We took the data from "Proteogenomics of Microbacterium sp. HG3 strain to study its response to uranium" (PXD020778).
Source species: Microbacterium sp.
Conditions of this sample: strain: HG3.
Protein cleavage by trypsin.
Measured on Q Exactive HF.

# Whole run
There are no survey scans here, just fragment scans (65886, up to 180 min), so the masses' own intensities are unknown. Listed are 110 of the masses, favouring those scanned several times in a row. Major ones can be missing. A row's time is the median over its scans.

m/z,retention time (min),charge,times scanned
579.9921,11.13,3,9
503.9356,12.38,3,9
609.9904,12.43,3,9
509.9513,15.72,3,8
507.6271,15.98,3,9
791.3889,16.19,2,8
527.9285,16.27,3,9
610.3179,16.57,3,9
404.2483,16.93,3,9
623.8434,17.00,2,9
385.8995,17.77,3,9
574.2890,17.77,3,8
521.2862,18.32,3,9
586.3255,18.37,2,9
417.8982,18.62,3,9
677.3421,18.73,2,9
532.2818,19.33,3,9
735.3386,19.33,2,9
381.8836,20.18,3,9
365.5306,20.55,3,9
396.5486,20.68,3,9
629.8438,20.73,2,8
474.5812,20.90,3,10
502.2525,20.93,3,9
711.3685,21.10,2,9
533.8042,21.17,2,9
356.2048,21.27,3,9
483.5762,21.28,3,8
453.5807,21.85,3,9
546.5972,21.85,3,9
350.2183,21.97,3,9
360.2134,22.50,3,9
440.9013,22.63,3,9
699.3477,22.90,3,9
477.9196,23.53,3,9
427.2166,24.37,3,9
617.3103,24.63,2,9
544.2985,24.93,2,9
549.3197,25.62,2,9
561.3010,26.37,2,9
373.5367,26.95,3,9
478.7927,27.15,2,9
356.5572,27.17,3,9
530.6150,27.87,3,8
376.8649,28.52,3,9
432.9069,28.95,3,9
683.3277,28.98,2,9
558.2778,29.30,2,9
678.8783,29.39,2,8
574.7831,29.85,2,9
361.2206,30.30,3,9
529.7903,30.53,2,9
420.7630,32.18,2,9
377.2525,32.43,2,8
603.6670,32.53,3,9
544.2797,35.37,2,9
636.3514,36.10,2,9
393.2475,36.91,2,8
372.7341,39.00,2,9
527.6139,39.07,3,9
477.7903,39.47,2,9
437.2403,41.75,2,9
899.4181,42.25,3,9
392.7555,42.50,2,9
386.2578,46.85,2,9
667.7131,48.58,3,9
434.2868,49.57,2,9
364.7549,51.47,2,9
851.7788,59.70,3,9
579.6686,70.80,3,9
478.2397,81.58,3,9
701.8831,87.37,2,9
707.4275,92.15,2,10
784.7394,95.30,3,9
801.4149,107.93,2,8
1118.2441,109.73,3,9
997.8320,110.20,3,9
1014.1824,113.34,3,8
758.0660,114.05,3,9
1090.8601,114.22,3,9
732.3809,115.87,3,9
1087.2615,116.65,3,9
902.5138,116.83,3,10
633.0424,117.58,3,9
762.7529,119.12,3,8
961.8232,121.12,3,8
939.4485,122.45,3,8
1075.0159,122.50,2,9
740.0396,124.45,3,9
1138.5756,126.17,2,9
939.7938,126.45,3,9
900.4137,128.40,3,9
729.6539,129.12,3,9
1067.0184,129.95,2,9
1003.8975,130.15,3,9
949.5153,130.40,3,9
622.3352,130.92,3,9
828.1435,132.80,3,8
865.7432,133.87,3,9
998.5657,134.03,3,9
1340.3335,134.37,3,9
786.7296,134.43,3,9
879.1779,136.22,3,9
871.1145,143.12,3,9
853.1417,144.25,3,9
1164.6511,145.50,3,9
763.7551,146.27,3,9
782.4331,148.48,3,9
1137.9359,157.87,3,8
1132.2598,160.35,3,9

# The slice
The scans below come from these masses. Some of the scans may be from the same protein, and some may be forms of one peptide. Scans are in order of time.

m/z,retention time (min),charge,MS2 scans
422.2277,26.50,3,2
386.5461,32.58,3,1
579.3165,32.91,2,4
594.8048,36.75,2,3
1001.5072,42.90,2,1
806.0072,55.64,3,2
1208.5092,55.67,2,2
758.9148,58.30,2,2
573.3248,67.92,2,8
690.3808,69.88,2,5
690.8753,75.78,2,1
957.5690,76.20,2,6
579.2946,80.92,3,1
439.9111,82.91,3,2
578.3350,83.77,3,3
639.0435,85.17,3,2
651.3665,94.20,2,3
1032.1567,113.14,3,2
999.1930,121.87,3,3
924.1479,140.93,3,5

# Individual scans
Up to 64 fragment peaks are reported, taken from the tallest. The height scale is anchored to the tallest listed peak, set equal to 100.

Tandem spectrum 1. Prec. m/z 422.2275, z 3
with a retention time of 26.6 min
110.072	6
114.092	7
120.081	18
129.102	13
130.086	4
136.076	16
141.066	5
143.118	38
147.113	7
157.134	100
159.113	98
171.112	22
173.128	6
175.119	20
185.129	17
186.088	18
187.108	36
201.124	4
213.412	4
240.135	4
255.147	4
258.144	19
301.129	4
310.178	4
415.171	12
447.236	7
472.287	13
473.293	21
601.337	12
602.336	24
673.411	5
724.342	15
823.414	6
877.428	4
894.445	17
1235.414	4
Leading candidate: ALSVAVYNHYK
Probability correct: 99%
Assignments:
110.072	6 "Imm-H"
114.092	7 "?"
120.081	18 "?"
129.102	13 "y1-H2O"
130.086	4 "y1-NH3"
136.076	16 "Imm-Y"
141.066	5 "?"
143.118	38 "?"
147.113	7 "y1"
157.134	100 "a2"
159.113	98 "?"
171.112	22 "?"
173.128	6 "?"
175.119	20 "?"
185.129	17 "b2"
186.088	18 "?"
187.108	36 "?"
201.124	4 "?"
213.412	4 "?"
240.135	4 "int SVA-H2O"
255.147	4 "?"
258.144	19 "int SVA"
301.129	4 "?"
310.178	4 "y2"
415.171	12 "int YNH"
447.236	7 "y3"
472.287	13 "?"
473.293	21 "?"
601.337	12 "?"
602.336	24 "?"
673.411	5 "?"
724.342	15 "y5"
823.414	6 "y6"
877.428	4 "y7-NH3"
894.445	17 "y7"
1235.414	4 "?"

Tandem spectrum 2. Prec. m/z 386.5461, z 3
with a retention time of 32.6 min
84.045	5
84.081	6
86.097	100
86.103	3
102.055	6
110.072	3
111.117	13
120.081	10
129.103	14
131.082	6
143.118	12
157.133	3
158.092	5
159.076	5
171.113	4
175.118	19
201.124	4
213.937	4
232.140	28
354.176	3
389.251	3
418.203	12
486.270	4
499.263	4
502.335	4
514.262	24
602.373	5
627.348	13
Leading candidate: RIDELLADGR
Probability correct: 98%
Assignments:
84.045	5 "Imm-E-H2O"
84.081	6 "?"
86.097	100 "Imm-L/I"
86.103	3 "?"
102.055	6 "Imm-E"
110.072	3 "?"
111.117	13 "?"
120.081	10 "?"
129.103	14 "?"
131.082	6 "?"
143.118	12 "?"
157.133	3 "?"
158.092	5 "y1-NH3"
159.076	5 "?"
171.113	4 "?"
175.118	19 "y1"
201.124	4 "?"
213.937	4 "?"
232.140	28 "y2"
354.176	3 "?"
389.251	3 "?"
418.203	12 "y4"
486.270	4 "a4"
499.263	4 "?"
502.335	4 "?"
514.262	24 "b4"
602.373	5 "?"
627.348	13 "b5"

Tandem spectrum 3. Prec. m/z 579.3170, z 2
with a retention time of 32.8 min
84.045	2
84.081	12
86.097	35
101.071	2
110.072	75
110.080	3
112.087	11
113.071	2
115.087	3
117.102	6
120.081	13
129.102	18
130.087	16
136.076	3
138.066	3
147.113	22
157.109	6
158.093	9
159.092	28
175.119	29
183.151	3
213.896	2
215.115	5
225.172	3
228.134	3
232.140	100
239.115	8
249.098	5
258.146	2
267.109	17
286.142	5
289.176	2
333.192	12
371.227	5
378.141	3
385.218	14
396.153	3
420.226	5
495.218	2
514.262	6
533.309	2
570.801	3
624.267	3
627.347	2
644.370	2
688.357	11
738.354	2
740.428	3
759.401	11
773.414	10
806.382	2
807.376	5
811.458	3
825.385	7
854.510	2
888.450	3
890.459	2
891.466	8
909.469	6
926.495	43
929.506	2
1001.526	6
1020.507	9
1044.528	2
The same neutral mass as scan 2, in a different charge state and at about the same time. Shared peaks include scan 2's b4, b5, y1 and y2.
Leading candidate: RIDELLADGR
Probability correct: 99%
Assignments:
84.045	2 "Imm-E-H2O"
84.081	12 "?"
86.097	35 "Imm-L/I"
101.071	2 "?"
110.072	75 "?"
110.080	3 "?"
112.087	11 "Imm-R-NH3"
113.071	2 "?"
115.087	3 "?"
117.102	6 "?"
120.081	13 "?"
129.102	18 "?"
130.087	16 "?"
136.076	3 "?"
138.066	3 "?"
147.113	22 "?"
157.109	6 "y1-H2O"
158.093	9 "y1-NH3"
159.092	28 "?"
175.119	29 "y1"
183.151	3 "?"
213.896	2 "?"
215.115	5 "y2-NH3"
225.172	3 "?"
228.134	3 "?"
232.140	100 "y2"
239.115	8 "?"
249.098	5 "?"
258.146	2 "?"
267.109	17 "?"
286.142	5 "?"
289.176	2 "?"
333.192	12 "?"
371.227	5 "?"
378.141	3 "?"
385.218	14 "b3"
396.153	3 "?"
420.226	5 "?"
495.218	2 "?"
514.262	6 "b4"
533.309	2 "?"
570.801	3 "prec-NH3^2"
624.267	3 "?"
627.347	2 "b5"
644.370	2 "y6"
688.357	11 "?"
738.354	2 "?"
740.428	3 "b6"
759.401	11 "?"
773.414	10 "y7"
806.382	2 "?"
807.376	5 "?"
811.458	3 "?"
825.385	7 "?"
854.510	2 "?"
888.450	3 "y8"
890.459	2 "?"
891.466	8 "?"
909.469	6 "b8-NH3"
926.495	43 "b8"
929.506	2 "?"
1001.526	6 "y9"
1020.507	9 "?"
1044.528	2 "?"
Probable second peptide in the scan: HEEVELSWK [z=2] - y1 147.113, b2 267.109, y2 333.192, b3 396.153, y3 420.226, b4 495.218, y4 533.309, b5 624.267, y7 890.459

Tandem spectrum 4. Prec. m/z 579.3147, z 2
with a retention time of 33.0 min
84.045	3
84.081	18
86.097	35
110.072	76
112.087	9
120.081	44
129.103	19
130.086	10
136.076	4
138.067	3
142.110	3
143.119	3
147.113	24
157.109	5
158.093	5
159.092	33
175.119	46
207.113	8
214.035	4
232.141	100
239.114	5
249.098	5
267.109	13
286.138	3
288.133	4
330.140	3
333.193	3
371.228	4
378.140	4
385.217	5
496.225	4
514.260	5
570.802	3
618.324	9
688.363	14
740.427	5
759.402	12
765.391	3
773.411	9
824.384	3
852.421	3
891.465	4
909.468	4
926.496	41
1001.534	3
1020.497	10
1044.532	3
Same neutral mass as scan 2, in a different charge state and at about the same time. Recurring here: that scan's b4, y1 and y2.
Leading candidate: RIDELLADGR
Probability correct: 90%
Assignments:
84.045	3 "Imm-E-H2O"
84.081	18 "?"
86.097	35 "Imm-L/I"
110.072	76 "?"
112.087	9 "Imm-R-NH3"
120.081	44 "?"
129.103	19 "?"
130.086	10 "?"
136.076	4 "?"
138.067	3 "?"
142.110	3 "?"
143.119	3 "?"
147.113	24 "?"
157.109	5 "y1-H2O"
158.093	5 "y1-NH3"
159.092	33 "?"
175.119	46 "y1"
207.113	8 "?"
214.035	4 "?"
232.141	100 "y2"
239.114	5 "?"
249.098	5 "?"
267.109	13 "?"
286.138	3 "?"
288.133	4 "?"
330.140	3 "y3-NH3"
333.193	3 "?"
371.228	4 "?"
378.140	4 "?"
385.217	5 "b3"
496.225	4 "?"
514.260	5 "b4"
570.802	3 "prec-NH3^2"
618.324	9 "?"
688.363	14 "?"
740.427	5 "b6"
759.402	12 "?"
765.391	3 "?"
773.411	9 "y7"
824.384	3 "?"
852.421	3 "?"
891.465	4 "?"
909.468	4 "b8-NH3"
926.496	41 "b8"
1001.534	3 "y9"
1020.497	10 "?"
1044.532	3 "?"

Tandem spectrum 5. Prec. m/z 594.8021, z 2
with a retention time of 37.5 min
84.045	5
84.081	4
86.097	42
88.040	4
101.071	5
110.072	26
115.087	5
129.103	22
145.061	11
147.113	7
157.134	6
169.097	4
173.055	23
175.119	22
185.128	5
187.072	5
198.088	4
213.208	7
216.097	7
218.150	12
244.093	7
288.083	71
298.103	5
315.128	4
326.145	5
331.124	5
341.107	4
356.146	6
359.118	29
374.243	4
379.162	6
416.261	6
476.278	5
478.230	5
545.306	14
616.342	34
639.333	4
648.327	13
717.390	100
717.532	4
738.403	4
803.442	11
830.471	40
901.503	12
Leading candidate: DGDALTAEQLR
Probability correct: 90%
Assignments:
84.045	5 "Imm-E-H2O"
84.081	4 "?"
86.097	42 "Imm-L/I"
88.040	4 "a1"
101.071	5 "Imm-Q"
110.072	26 "?"
115.087	5 "?"
129.103	22 "?"
145.061	11 "a2"
147.113	7 "?"
157.134	6 "int AL-CO"
169.097	4 "?"
173.055	23 "b2"
175.119	22 "y1"
185.128	5 "int AL"
187.072	5 "int DA"
198.088	4 "?"
213.208	7 "?"
216.097	7 "?"
218.150	12 "?"
244.093	7 "int GDA"
288.083	71 "b3"
298.103	5 "?"
315.128	4 "?"
326.145	5 "?"
331.124	5 "a4"
341.107	4 "b4-H2O"
356.146	6 "?"
359.118	29 "b4"
374.243	4 "?"
379.162	6 "?"
416.261	6 "y3"
476.278	5 "?"
478.230	5 "?"
545.306	14 "y4"
616.342	34 "y5"
639.333	4 "?"
648.327	13 "?"
717.390	100 "y6"
717.532	4 "?"
738.403	4 "?"
803.442	11 "?"
830.471	40 "y7"
901.503	12 "y8"

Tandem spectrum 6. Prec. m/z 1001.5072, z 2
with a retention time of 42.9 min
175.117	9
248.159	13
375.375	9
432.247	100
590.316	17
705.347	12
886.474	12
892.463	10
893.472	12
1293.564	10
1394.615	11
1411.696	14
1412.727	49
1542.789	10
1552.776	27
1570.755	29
Leading candidate: GDRIHAIESFGIDGTPSTK isolated at M+1
Probability correct: 90%
Assignments:
175.117	9 "?"
248.159	13 "y2"
375.375	9 "?"
432.247	100 "y4"
590.316	17 "y6"
705.347	12 "y7"
886.474	12 "?"
892.463	10 "b8"
893.472	12 "b8+i"
1293.564	10 "?"
1394.615	11 "?"
1411.696	14 "b13"
1412.727	49 "?"
1542.789	10 "?"
1552.776	27 "?"
1570.755	29 "?"

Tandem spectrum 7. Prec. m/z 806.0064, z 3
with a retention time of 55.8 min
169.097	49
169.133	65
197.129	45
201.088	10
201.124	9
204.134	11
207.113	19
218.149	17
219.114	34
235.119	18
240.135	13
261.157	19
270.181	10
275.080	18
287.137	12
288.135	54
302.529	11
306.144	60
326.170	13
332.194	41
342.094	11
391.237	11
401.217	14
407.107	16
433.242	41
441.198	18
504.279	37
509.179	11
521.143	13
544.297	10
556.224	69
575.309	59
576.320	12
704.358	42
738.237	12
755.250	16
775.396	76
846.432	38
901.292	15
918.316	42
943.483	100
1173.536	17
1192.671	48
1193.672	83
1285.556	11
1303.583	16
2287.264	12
Leading candidate: AYNC(+57.02)MDYPVEDDPAAEAATNAK
Probability correct: 99%
Assignments:
169.097	49 "int PA"
169.133	65 "int PV-CO"
197.129	45 "int PV"
201.088	10 "int AE"
201.124	9 "y2-NH3"
204.134	11 "?"
207.113	19 "a2"
218.149	17 "y2"
219.114	34 "?"
235.119	18 "?"
240.135	13 "int PAA"
261.157	19 "?"
270.181	10 "?"
275.080	18 "int NC(+57.02)"
287.137	12 "int ATN"
288.135	54 "?"
302.529	11 "?"
306.144	60 "?"
326.170	13 "int PVE"
332.194	41 "y3"
342.094	11 "?"
391.237	11 "?"
401.217	14 "?"
407.107	16 "int C(+57.02)MD"
433.242	41 "y4"
441.198	18 "int PVED"
504.279	37 "y5"
509.179	11 "b4"
521.143	13 "?"
544.297	10 "?"
556.224	69 "int PVEDD"
575.309	59 "y6"
576.320	12 "?"
704.358	42 "y7"
738.237	12 "?"
755.250	16 "b6"
775.396	76 "y8"
846.432	38 "y9"
901.292	15 "b7-NH3"
918.316	42 "b7"
943.483	100 "y10"
1173.536	17 "y12"
1192.671	48 "?"
1193.672	83 "?"
1285.556	11 "y13-NH3"
1303.583	16 "?"
2287.264	12 "?"

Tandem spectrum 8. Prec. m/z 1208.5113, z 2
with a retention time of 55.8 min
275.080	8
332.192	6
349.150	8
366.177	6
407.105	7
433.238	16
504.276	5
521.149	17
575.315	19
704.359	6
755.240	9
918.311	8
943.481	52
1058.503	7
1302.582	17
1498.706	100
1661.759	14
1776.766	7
Same neutral mass as scan 7, at another charge and at about the same time. Recurring here: scan 7's b6, b7, y3, y4, y5, y6, y7 and y10.
Leading candidate: AYNC(+57.02)MDYPVEDDPAAEAATNAK
Probability correct: 98%
Assignments:
275.080	8 "int NC(+57.02)"
332.192	6 "y3"
349.150	8 "b3"
366.177	6 "?"
407.105	7 "int C(+57.02)MD"
433.238	16 "y4"
504.276	5 "y5"
521.149	17 "int NC(+57.02)MD"
575.315	19 "y6"
704.359	6 "y7"
755.240	9 "b6"
918.311	8 "b7"
943.481	52 "y10"
1058.503	7 "y11"
1302.582	17 "y13"
1498.706	100 "y15"
1661.759	14 "y16"
1776.766	7 "y17"

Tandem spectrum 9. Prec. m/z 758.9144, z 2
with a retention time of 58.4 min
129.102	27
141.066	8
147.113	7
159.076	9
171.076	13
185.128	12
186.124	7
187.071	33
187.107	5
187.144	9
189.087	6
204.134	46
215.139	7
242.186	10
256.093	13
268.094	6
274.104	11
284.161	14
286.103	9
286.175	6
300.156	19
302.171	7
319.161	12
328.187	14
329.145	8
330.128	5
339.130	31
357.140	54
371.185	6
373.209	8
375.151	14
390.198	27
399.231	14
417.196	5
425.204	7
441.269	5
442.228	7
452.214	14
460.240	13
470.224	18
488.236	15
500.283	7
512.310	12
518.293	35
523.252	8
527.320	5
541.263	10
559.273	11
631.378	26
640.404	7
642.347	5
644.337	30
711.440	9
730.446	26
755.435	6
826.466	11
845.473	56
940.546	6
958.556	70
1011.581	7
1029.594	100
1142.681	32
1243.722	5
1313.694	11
Leading candidate: ADSTLALDVLKADGK
Probability correct: 99%
Assignments:
129.102	27 "y1-H2O"
141.066	8 "?"
147.113	7 "y1"
159.076	9 "a2"
171.076	13 "int ST-H2O"
185.128	12 "int LA"
186.124	7 "y2-H2O"
187.071	33 "b2"
187.107	5 "y2-NH3"
187.144	9 "int TL-CO"
189.087	6 "int ST"
204.134	46 "y2"
215.139	7 "int TL"
242.186	10 "int LK"
256.093	13 "b3-H2O"
268.094	6 "?"
274.104	11 "b3"
284.161	14 "int STL-H2O"
286.103	9 "?"
286.175	6 "int TLA"
300.156	19 "int ALD"
302.171	7 "int STL"
319.161	12 "y3"
328.187	14 "int LDV"
329.145	8 "?"
330.128	5 "?"
339.130	31 "?"
357.140	54 "b4-H2O"
371.185	6 "?"
373.209	8 "int STLA"
375.151	14 "b4"
390.198	27 "y4"
399.231	14 "?"
417.196	5 "int DSTL"
425.204	7 "?"
441.269	5 "int LDVL"
442.228	7 "?"
452.214	14 "?"
460.240	13 "a5"
470.224	18 "b5-H2O"
488.236	15 "b5"
500.283	7 "y5-H2O"
512.310	12 "?"
518.293	35 "y5"
523.252	8 "?"
527.320	5 "?"
541.263	10 "b6-H2O"
559.273	11 "b6"
631.378	26 "y6"
640.404	7 "?"
642.347	5 "?"
644.337	30 "?"
711.440	9 "?"
730.446	26 "y7"
755.435	6 "?"
826.466	11 "?"
845.473	56 "y8"
940.546	6 "y9-H2O"
958.556	70 "y9"
1011.581	7 "y10-H2O"
1029.594	100 "y10"
1142.681	32 "y11"
1243.722	5 "y12"
1313.694	11 "b13"

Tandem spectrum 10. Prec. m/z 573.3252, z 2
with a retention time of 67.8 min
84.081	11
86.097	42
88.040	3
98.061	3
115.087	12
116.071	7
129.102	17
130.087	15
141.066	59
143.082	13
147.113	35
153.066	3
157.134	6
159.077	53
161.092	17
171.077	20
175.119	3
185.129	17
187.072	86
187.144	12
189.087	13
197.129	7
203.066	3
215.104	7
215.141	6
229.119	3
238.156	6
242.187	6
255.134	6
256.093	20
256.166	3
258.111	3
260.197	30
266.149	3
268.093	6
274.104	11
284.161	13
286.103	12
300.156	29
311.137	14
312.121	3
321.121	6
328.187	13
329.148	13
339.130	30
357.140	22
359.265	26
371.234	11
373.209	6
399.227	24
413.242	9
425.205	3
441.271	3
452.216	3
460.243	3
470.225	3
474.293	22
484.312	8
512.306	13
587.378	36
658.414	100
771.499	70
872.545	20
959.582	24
Compared with scan 9, the neutral mass is about 371.18 Da lighter. The peaks in common include that scan's b2, b3 and y1. Shifted by that mass: scan 9's y6 to 260.197 (y2 here), y7 to 359.265 (y3 here), y8 to 474.293 (y4 here), y9 to 587.378 (y5 here), y10 to 658.414 (y6 here).
Leading candidate: ADSTLALDVLK
Probability correct: 99%
Assignments:
84.081	11 "Imm-K-NH3"
86.097	42 "Imm-L/I"
88.040	3 "Imm-D"
98.061	3 "?"
115.087	12 "?"
116.071	7 "?"
129.102	17 "y1-H2O"
130.087	15 "y1-NH3"
141.066	59 "?"
143.082	13 "?"
147.113	35 "y1"
153.066	3 "?"
157.134	6 "int LA-CO"
159.077	53 "a2"
161.092	17 "int ST-CO"
171.077	20 "int ST-H2O"
175.119	3 "?"
185.129	17 "int LA"
187.072	86 "b2"
187.144	12 "int TL-CO"
189.087	13 "int ST"
197.129	7 "int TL-H2O"
203.066	3 "int DS"
215.104	7 "int DV"
215.141	6 "int TL"
229.119	3 "int LD"
238.156	6 "?"
242.187	6 "y2-H2O"
255.134	6 "?"
256.093	20 "b3-H2O"
256.166	3 "?"
258.111	3 "?"
260.197	30 "y2"
266.149	3 "?"
268.093	6 "?"
274.104	11 "b3"
284.161	13 "?"
286.103	12 "?"
300.156	29 "int ALD"
311.137	14 "?"
312.121	3 "?"
321.121	6 "?"
328.187	13 "int LDV"
329.148	13 "?"
339.130	30 "?"
357.140	22 "b4-H2O"
359.265	26 "y3"
371.234	11 "?"
373.209	6 "int STLA"
399.227	24 "int ALDV"
413.242	9 "int LALD"
425.205	3 "?"
441.271	3 "int LDVL"
452.216	3 "?"
460.243	3 "?"
470.225	3 "b5-H2O"
474.293	22 "y4"
484.312	8 "?"
512.306	13 "?"
587.378	36 "y5"
658.414	100 "y6"
771.499	70 "y7"
872.545	20 "y8"
959.582	24 "y9"

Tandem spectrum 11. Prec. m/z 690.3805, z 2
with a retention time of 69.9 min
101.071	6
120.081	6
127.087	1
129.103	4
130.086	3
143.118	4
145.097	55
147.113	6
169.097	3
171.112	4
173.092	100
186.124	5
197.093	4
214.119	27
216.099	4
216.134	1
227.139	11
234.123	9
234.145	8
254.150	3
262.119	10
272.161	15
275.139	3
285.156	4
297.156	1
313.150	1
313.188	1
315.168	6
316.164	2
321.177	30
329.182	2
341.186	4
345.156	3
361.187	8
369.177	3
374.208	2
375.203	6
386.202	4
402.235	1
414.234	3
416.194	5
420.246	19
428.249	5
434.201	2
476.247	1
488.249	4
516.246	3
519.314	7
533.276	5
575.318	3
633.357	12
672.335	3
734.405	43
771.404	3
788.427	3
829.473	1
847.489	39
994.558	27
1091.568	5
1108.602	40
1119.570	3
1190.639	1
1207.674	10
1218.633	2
Leading candidate: TAVNFLTNVVSSK
Probability correct: 99%
Assignments:
101.071	6 "?"
120.081	6 "Imm-F"
127.087	1 "?"
129.103	4 "y1-H2O"
130.086	3 "y1-NH3"
143.118	4 "int AV-CO"
145.097	55 "a2"
147.113	6 "y1"
169.097	3 "?"
171.112	4 "int AV"
173.092	100 "b2"
186.124	5 "int VN-CO"
197.093	4 "?"
214.119	27 "int VN"
216.099	4 "int TN"
216.134	1 "y2-H2O"
227.139	11 "?"
234.123	9 "int NF-CO"
234.145	8 "y2"
254.150	3 "b3-H2O"
262.119	10 "int NF"
272.161	15 "b3"
275.139	3 "?"
285.156	4 "int AVN"
297.156	1 "int TNV-H2O"
313.150	1 "?"
313.188	1 "int NVV"
315.168	6 "int TNV"
316.164	2 "?"
321.177	30 "y3"
329.182	2 "int LTN"
341.186	4 "?"
345.156	3 "?"
361.187	8 "int VNF"
369.177	3 "b4-NH3"
374.208	2 "?"
375.203	6 "int NFL"
386.202	4 "b4"
402.235	1 "y4-H2O"
414.234	3 "int TNVV"
416.194	5 "?"
420.246	19 "y4"
428.249	5 "int LTNV"
434.201	2 "?"
476.247	1 "int NFLT"
488.249	4 "?"
516.246	3 "b5-NH3"
519.314	7 "y5"
533.276	5 "b5"
575.318	3 "?"
633.357	12 "y6"
672.335	3 "?"
734.405	43 "y7"
771.404	3 "?"
788.427	3 "?"
829.473	1 "y8-H2O"
847.489	39 "y8"
994.558	27 "y9"
1091.568	5 "y10-NH3"
1108.602	40 "y10"
1119.570	3 "?"
1190.639	1 "y11-NH3"
1207.674	10 "y11"
1218.633	2 "?"

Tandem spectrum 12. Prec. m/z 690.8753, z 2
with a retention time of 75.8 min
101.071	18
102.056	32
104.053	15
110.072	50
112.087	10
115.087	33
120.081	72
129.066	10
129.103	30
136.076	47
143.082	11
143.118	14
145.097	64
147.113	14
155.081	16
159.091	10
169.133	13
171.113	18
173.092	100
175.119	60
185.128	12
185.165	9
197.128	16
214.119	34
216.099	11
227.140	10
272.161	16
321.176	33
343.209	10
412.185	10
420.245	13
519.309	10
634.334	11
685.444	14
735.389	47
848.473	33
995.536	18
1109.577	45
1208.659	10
Against scan 11, this peptide measures about 0.99 Da heavier. Recurring here: scan 11's b2, b3, y1, y3, y4 and y5. Moved by the same mass: scan 11's y6 to 634.334, y7 to 735.389, y8 to 848.473, y9 to 995.536, y10 to 1109.577.
Leading candidate: TAVNFLTN(+0.98)VVSSK
Probability correct: 98%
Assignments:
101.071	18 "?"
102.056	32 "?"
104.053	15 "?"
110.072	50 "?"
112.087	10 "?"
115.087	33 "?"
120.081	72 "Imm-F"
129.066	10 "?"
129.103	30 "y1-H2O"
136.076	47 "?"
143.082	11 "?"
143.118	14 "int AV-CO"
145.097	64 "a2"
147.113	14 "y1"
155.081	16 "b2-H2O"
159.091	10 "?"
169.133	13 "?"
171.113	18 "int AV"
173.092	100 "b2"
175.119	60 "?"
185.128	12 "?"
185.165	9 "?"
197.128	16 "?"
214.119	34 "int VN"
216.099	11 "?"
227.140	10 "?"
272.161	16 "b3"
321.176	33 "y3"
343.209	10 "?"
412.185	10 "?"
420.245	13 "y4"
519.309	10 "y5"
634.334	11 "y6"
685.444	14 "?"
735.389	47 "y7"
848.473	33 "y8"
995.536	18 "y9"
1109.577	45 "y10"
1208.659	10 "y11"

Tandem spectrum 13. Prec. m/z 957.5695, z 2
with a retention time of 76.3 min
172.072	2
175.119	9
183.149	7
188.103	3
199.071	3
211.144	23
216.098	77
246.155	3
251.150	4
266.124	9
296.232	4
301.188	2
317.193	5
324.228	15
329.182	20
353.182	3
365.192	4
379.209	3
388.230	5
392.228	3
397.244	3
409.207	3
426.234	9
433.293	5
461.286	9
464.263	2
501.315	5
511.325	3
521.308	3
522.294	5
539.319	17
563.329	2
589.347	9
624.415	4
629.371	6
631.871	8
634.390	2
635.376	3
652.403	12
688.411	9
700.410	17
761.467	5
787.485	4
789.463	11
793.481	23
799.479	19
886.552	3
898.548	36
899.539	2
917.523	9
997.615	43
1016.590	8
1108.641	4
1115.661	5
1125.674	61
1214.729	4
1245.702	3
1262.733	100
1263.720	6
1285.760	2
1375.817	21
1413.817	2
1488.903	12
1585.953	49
Leading candidate: TNIPLIHQVVVAQLAAAR
Probability correct: 99%
Assignments:
172.072	2 "?"
175.119	9 "y1"
183.149	7 "int IP-CO"
188.103	3 "a2"
199.071	3 "b2-NH3"
211.144	23 "int IP"
216.098	77 "b2"
246.155	3 "y2"
251.150	4 "int IH"
266.124	9 "int HQ"
296.232	4 "?"
301.188	2 "a3"
317.193	5 "y3"
324.228	15 "int IPL"
329.182	20 "b3"
353.182	3 "?"
365.192	4 "int HQV"
379.209	3 "int IHQ"
388.230	5 "y4"
392.228	3 "?"
397.244	3 "?"
409.207	3 "b4-NH3"
426.234	9 "b4"
433.293	5 "?"
461.286	9 "int PLIH"
464.263	2 "int HQVV"
501.315	5 "y5"
511.325	3 "a5"
521.308	3 "b5-H2O"
522.294	5 "b5-NH3"
539.319	17 "b5"
563.329	2 "?"
589.347	9 "int PLIHQ"
624.415	4 "?"
629.371	6 "y6"
631.871	8 "y12^2"
634.390	2 "b6-H2O"
635.376	3 "b6-NH3"
652.403	12 "b6"
688.411	9 "y13^2"
700.410	17 "y7"
761.467	5 "a7"
787.485	4 "?"
789.463	11 "b7"
793.481	23 "y15^2"
799.479	19 "y8"
886.552	3 "?"
898.548	36 "y9"
899.539	2 "?"
917.523	9 "b8"
997.615	43 "y10"
1016.590	8 "b9"
1108.641	4 "y11-NH3"
1115.661	5 "b10"
1125.674	61 "y11"
1214.729	4 "b11"
1245.702	3 "y12-NH3"
1262.733	100 "y12"
1263.720	6 "?"
1285.760	2 "b12"
1375.817	21 "y13"
1413.817	2 "b13"
1488.903	12 "y14"
1585.953	49 "y15"

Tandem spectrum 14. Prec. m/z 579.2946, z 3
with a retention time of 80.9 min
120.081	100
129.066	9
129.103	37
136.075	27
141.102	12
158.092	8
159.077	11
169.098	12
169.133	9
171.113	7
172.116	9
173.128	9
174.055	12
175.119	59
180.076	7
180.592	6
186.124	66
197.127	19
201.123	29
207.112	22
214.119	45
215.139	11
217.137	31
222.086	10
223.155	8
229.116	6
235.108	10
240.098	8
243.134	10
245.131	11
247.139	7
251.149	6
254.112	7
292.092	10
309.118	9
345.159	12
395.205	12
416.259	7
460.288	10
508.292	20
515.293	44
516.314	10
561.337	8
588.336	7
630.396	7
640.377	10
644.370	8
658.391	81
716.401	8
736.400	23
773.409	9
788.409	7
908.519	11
Leading candidate: NVMIEAASFDPTTIAR
Probability correct: 90%
Assignments:
120.081	100 "Imm-F"
129.066	9 "?"
129.103	37 "?"
136.075	27 "?"
141.102	12 "?"
158.092	8 "y1-NH3"
159.077	11 "int AS"
169.098	12 "?"
169.133	9 "?"
171.113	7 "?"
172.116	9 "?"
173.128	9 "?"
174.055	12 "?"
175.119	59 "y1"
180.076	7 "?"
180.592	6 "?"
186.124	66 "a2"
197.127	19 "int TI-H2O"
201.123	29 "?"
207.112	22 "int SF-CO"
214.119	45 "b2"
215.139	11 "int TI"
217.137	31 "int MI-CO"
222.086	10 "?"
223.155	8 "?"
229.116	6 "?"
235.108	10 "int SF"
240.098	8 "?"
243.134	10 "int IE"
245.131	11 "int MI"
247.139	7 "?"
251.149	6 "?"
254.112	7 "?"
292.092	10 "?"
309.118	9 "?"
345.159	12 "b3"
395.205	12 "?"
416.259	7 "?"
460.288	10 "y4"
508.292	20 "?"
515.293	44 "?"
516.314	10 "?"
561.337	8 "y5"
588.336	7 "?"
630.396	7 "?"
640.377	10 "y6-H2O"
644.370	8 "?"
658.391	81 "y6"
716.401	8 "?"
736.400	23 "?"
773.409	9 "y7"
788.409	7 "?"
908.519	11 "?"

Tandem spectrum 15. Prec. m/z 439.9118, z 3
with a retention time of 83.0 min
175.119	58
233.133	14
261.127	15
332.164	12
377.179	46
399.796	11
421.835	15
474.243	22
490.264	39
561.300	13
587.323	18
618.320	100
Leading candidate: M(+15.99)IAAALLGALSDR
Probability correct: 99%
Assignments:
175.119	58 "y1"
233.133	14 "a2"
261.127	15 "b2"
332.164	12 "b3"
377.179	46 "y3"
399.796	11 "?"
421.835	15 "?"
474.243	22 "b5"
490.264	39 "y4"
561.300	13 "y5"
587.323	18 "b6"
618.320	100 "y6"

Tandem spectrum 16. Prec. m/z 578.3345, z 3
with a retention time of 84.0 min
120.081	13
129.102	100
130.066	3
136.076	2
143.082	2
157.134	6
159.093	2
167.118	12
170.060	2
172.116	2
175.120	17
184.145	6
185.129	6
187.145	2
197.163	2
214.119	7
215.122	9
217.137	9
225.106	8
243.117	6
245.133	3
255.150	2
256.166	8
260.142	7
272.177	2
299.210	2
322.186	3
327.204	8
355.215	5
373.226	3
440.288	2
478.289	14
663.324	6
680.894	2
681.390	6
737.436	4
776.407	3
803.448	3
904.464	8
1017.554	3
Leading candidate: KMIAAALLGALSDRFR
Probability correct: 90%
Assignments:
120.081	13 "Imm-F"
129.102	100 "?"
130.066	3 "?"
136.076	2 "?"
143.082	2 "?"
157.134	6 "?"
159.093	2 "?"
167.118	12 "?"
170.060	2 "?"
172.116	2 "?"
175.120	17 "y1"
184.145	6 "?"
185.129	6 "?"
187.145	2 "?"
197.163	2 "?"
214.119	7 "b4-NH3^2"
215.122	9 "?"
217.137	9 "?"
225.106	8 "?"
243.117	6 "b2-NH3"
245.133	3 "?"
255.150	2 "?"
256.166	8 "int IAA"
260.142	7 "b2"
272.177	2 "?"
299.210	2 "?"
322.186	3 "y2"
327.204	8 "int IAAA"
355.215	5 "b3-H2O"
373.226	3 "b3"
440.288	2 "?"
478.289	14 "y3"
663.324	6 "y5-NH3"
680.894	2 "y13^2"
681.390	6 "?"
737.436	4 "y14^2"
776.407	3 "y6-NH3"
803.448	3 "?"
904.464	8 "y8-NH3"
1017.554	3 "y9-NH3"

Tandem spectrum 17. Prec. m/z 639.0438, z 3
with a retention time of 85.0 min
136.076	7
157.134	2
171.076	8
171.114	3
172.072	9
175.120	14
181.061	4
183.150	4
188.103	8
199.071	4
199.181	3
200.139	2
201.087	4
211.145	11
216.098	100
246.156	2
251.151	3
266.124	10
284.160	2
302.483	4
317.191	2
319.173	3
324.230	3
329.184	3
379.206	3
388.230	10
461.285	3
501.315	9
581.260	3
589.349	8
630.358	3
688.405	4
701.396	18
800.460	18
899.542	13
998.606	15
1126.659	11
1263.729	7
Against scan 13, the neutral mass is about 0.99 Da heavier. Recurring here: that scan's b2, b3, y1, y2, y3, y4 and y5. Moved by the same mass: scan 13's y6 to 630.358, y7 to 701.396, y8 to 800.460, y9 to 899.542, y10 to 998.606.
Leading candidate: TNIPLIHQVVVAQ(+0.98)LAAAR
Probability correct: 99%
Assignments:
136.076	7 "?"
157.134	2 "?"
171.076	8 "?"
171.114	3 "int VA"
172.072	9 "?"
175.120	14 "y1"
181.061	4 "?"
183.150	4 "int IP-CO"
188.103	8 "a2"
199.071	4 "b2-NH3"
199.181	3 "?"
200.139	2 "?"
201.087	4 "int AQ(+0.98)"
211.145	11 "int IP"
216.098	100 "b2"
246.156	2 "y2"
251.151	3 "int IH"
266.124	10 "int HQ"
284.160	2 "?"
302.483	4 "?"
317.191	2 "y3"
319.173	3 "?"
324.230	3 "int IPL"
329.184	3 "b3"
379.206	3 "?"
388.230	10 "y4"
461.285	3 "int PLIH"
501.315	9 "y5"
581.260	3 "?"
589.349	8 "int PLIHQ"
630.358	3 "y6"
688.405	4 "?"
701.396	18 "y7"
800.460	18 "y8"
899.542	13 "y9"
998.606	15 "y10"
1126.659	11 "y11"
1263.729	7 "y12"

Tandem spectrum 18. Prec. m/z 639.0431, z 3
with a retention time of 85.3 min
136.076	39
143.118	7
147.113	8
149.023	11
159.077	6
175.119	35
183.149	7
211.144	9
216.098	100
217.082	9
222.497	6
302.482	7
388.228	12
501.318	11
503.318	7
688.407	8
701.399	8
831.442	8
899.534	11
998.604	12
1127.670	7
The same precursor as scan 17 and at about the same time. Shared peaks include scan 17's b2, y1, y4, y5, y7, y9 and y10.
Leading candidate: TNIPLIHQVVVAQ(+0.98)LAAAR
Probability correct: 85%
Assignments:
136.076	39 "?"
143.118	7 "?"
147.113	8 "?"
149.023	11 "?"
159.077	6 "?"
175.119	35 "y1"
183.149	7 "int IP-CO"
211.144	9 "int IP"
216.098	100 "b2"
217.082	9 "?"
222.497	6 "?"
302.482	7 "?"
388.228	12 "y4"
501.318	11 "y5"
503.318	7 "?"
688.407	8 "?"
701.399	8 "y7"
831.442	8 "?"
899.534	11 "y9"
998.604	12 "y10"
1127.670	7 "?"

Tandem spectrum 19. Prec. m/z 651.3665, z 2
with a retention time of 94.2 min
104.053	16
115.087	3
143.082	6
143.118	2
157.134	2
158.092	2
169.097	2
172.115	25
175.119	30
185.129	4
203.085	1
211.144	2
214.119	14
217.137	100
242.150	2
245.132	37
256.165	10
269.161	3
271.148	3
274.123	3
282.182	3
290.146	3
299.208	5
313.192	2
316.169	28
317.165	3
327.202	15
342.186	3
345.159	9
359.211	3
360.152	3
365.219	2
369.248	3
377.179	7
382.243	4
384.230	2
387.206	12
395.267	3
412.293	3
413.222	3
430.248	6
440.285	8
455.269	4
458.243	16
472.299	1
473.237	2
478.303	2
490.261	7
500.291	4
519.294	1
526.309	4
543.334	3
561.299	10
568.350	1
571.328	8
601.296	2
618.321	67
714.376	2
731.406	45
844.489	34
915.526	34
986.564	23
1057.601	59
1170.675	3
Compared with scan 15, the neutral mass is about 16.00 Da lighter. The peaks in common include scan 15's y1, y3, y4, y5 and y6. Moved by the same mass: scan 15's b2 to 245.132, b3 to 316.169, b5 to 458.243, b6 to 571.328.
Leading candidate: MIAAALLGALSDR
Probability correct: 99%
Assignments:
104.053	16 "Imm-M"
115.087	3 "int AA-CO"
143.082	6 "int AA"
143.118	2 "?"
157.134	2 "int IA-CO"
158.092	2 "y1-NH3"
169.097	2 "?"
172.115	25 "?"
175.119	30 "y1"
185.129	4 "int IA"
203.085	1 "?"
211.144	2 "?"
214.119	14 "int AAA"
217.137	100 "a2"
242.150	2 "int LGA"
245.132	37 "b2"
256.165	10 "int IAA"
269.161	3 "?"
271.148	3 "?"
274.123	3 "?"
282.182	3 "?"
290.146	3 "y2"
299.208	5 "?"
313.192	2 "?"
316.169	28 "b3"
317.165	3 "?"
327.202	15 "int IAAA"
342.186	3 "?"
345.159	9 "?"
359.211	3 "a4"
360.152	3 "y3-NH3"
365.219	2 "?"
369.248	3 "int AALL"
377.179	7 "y3"
382.243	4 "?"
384.230	2 "?"
387.206	12 "b4"
395.267	3 "?"
412.293	3 "?"
413.222	3 "?"
430.248	6 "a5"
440.285	8 "?"
455.269	4 "?"
458.243	16 "b5"
472.299	1 "?"
473.237	2 "y4-NH3"
478.303	2 "?"
490.261	7 "y4"
500.291	4 "?"
519.294	1 "?"
526.309	4 "?"
543.334	3 "a6"
561.299	10 "y5"
568.350	1 "?"
571.328	8 "b6"
601.296	2 "y6-NH3"
618.321	67 "y6"
714.376	2 "y7-NH3"
731.406	45 "y7"
844.489	34 "y8"
915.526	34 "y9"
986.564	23 "y10"
1057.601	59 "y11"
1170.675	3 "y12"

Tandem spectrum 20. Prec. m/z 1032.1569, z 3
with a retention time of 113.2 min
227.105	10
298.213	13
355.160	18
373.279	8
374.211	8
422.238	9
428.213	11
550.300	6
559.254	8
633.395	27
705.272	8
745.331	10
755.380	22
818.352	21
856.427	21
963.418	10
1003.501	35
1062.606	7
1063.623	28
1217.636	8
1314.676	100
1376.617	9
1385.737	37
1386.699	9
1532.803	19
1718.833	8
Leading candidate: WTADC(+57.02)AIPEQGFWFAPTIFTGVEASHR
Probability correct: 90%
Assignments:
227.105	10 "int PE"
298.213	13 "?"
355.160	18 "int PEQ"
373.279	8 "?"
374.211	8 "?"
422.238	9 "?"
428.213	11 "?"
550.300	6 "?"
559.254	8 "int PEQGF"
633.395	27 "?"
705.272	8 "b6"
745.331	10 "int PEQGFW"
755.380	22 "y7"
818.352	21 "b7"
856.427	21 "y8"
963.418	10 "?"
1003.501	35 "y9"
1062.606	7 "?"
1063.623	28 "?"
1217.636	8 "y11"
1314.676	100 "y12"
1376.617	9 "b12"
1385.737	37 "y13"
1386.699	9 "?"
1532.803	19 "y14"
1718.833	8 "y15"

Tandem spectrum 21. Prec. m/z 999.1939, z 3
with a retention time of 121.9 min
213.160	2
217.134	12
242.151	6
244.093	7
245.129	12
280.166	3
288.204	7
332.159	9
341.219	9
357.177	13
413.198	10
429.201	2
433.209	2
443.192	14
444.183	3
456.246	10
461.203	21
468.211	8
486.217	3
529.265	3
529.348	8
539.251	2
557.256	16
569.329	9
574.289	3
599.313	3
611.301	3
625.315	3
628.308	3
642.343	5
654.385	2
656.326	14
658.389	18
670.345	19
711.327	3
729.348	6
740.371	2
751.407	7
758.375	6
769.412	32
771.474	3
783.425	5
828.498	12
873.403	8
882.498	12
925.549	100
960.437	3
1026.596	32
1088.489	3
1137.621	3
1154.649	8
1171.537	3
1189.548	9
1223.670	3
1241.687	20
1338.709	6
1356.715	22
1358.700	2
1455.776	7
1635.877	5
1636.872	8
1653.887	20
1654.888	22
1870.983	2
Leading candidate: AELDGALVIPFSEPTVDSQTPGIEQLLR
Probability correct: 99%
Assignments:
213.160	2 "int LV"
217.134	12 "int PF-CO"
242.151	6 "int QL"
244.093	7 "int DGA"
245.129	12 "int PF"
280.166	3 "?"
288.204	7 "y2"
332.159	9 "int PFS"
341.219	9 "int GALV"
357.177	13 "int LDGA"
413.198	10 "?"
429.201	2 "b4"
433.209	2 "?"
443.192	14 "?"
444.183	3 "?"
456.246	10 "?"
461.203	21 "int PFSE"
468.211	8 "b5-H2O"
486.217	3 "b5"
529.265	3 "a6"
529.348	8 "y4"
539.251	2 "b6-H2O"
557.256	16 "b6"
569.329	9 "?"
574.289	3 "?"
599.313	3 "?"
611.301	3 "?"
625.315	3 "?"
628.308	3 "?"
642.343	5 "a7"
654.385	2 "?"
656.326	14 "?"
658.389	18 "y5"
670.345	19 "b7"
711.327	3 "?"
729.348	6 "?"
740.371	2 "?"
751.407	7 "b8-H2O"
758.375	6 "?"
769.412	32 "b8"
771.474	3 "y6"
783.425	5 "?"
828.498	12 "y7"
873.403	8 "?"
882.498	12 "b9"
925.549	100 "y8"
960.437	3 "?"
1026.596	32 "y9"
1088.489	3 "?"
1137.621	3 "y10-NH3"
1154.649	8 "y10"
1171.537	3 "?"
1189.548	9 "?"
1223.670	3 "y11-H2O"
1241.687	20 "y11"
1338.709	6 "y12-H2O"
1356.715	22 "y12"
1358.700	2 "?"
1455.776	7 "y13"
1635.877	5 "y15-H2O"
1636.872	8 "y15-NH3"
1653.887	20 "y15"
1654.888	22 "y15+i"
1870.983	2 "?"

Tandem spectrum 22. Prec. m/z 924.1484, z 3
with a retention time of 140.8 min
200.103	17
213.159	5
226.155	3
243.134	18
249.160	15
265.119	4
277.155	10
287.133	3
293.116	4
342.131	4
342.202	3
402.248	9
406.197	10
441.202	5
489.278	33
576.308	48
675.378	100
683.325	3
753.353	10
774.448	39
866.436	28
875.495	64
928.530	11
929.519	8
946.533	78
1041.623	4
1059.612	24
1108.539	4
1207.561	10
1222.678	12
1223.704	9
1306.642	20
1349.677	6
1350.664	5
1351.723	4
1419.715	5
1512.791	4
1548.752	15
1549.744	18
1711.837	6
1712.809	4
Leading candidate: AQSESLHIPDEVLEYIATVVSSNIR
Probability correct: 99%
Assignments:
200.103	17 "b2"
213.159	5 "int VL"
226.155	3 "?"
243.134	18 "int LE"
249.160	15 "int YI-CO"
265.119	4 "int EY-CO"
277.155	10 "int YI"
287.133	3 "b3"
293.116	4 "int EY"
342.131	4 "int PDE"
342.202	3 "int EVL"
402.248	9 "y3"
406.197	10 "int LEY"
441.202	5 "int PDEV"
489.278	33 "y4"
576.308	48 "y5"
675.378	100 "y6"
683.325	3 "int PDEVLE"
753.353	10 "b7"
774.448	39 "y7"
866.436	28 "b8"
875.495	64 "y8"
928.530	11 "y9-H2O"
929.519	8 "?"
946.533	78 "y9"
1041.623	4 "?"
1059.612	24 "y10"
1108.539	4 "?"
1207.561	10 "b11"
1222.678	12 "y11"
1223.704	9 "?"
1306.642	20 "?"
1349.677	6 "?"
1350.664	5 "?"
1351.723	4 "y12"
1419.715	5 "b13"
1512.791	4 "?"
1548.752	15 "b14"
1549.744	18 "b14+i"
1711.837	6 "?"
1712.809	4 "?"

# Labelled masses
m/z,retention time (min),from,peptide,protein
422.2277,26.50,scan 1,ALSVAVYNHYK,-
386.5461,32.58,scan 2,RIDELLADGR,-
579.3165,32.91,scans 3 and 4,RIDELLADGR,-
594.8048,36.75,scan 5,DGDALTAEQLR,-
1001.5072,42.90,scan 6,GDRIHAIESFGIDGTPSTK isolated at M+1,rplD
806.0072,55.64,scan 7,AYNC(+57.02)MDYPVEDDPAAEAATNAK,a variant or close relative of Alpha/beta hydrolase (A0AAD3ZZB6)
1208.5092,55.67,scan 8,AYNC(+57.02)MDYPVEDDPAAEAATNAK,a variant or close relative of Alpha/beta hydrolase (A0AAD3ZZB6)
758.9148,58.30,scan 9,ADSTLALDVLKADGK,rplD
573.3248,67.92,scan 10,ADSTLALDVLK,rplD
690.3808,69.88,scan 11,TAVNFLTNVVSSK,rplD
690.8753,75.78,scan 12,TAVNFLTN(+0.98)VVSSK,rplD
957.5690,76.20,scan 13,TNIPLIHQVVVAQLAAAR,rplD
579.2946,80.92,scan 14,NVMIEAASFDPTTIAR,-
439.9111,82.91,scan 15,M(+15.99)IAAALLGALSDR,rplD
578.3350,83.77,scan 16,KMIAAALLGALSDRFR,rplD
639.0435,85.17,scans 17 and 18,TNIPLIHQVVVAQ(+0.98)LAAAR,rplD
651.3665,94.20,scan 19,MIAAALLGALSDR,rplD
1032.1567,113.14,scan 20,WTADC(+57.02)AIPEQGFWFAPTIFTGVEASHR,-
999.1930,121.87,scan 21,AELDGALVIPFSEPTVDSQTPGIEQLLR,-
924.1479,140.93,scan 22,AQSESLHIPDEVLEYIATVVSSNIR,-

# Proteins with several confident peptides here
- Scans 6, 9, 10, 11, 12, 13, 15, 16, 17, 18 and 19: 7 peptides of Large ribosomal subunit protein uL4 (rplD, A0A4Y4B138, Microbacterium maritypicum). These scans cover residues 2-16, 32-49 and 108-155 of its 220 residues.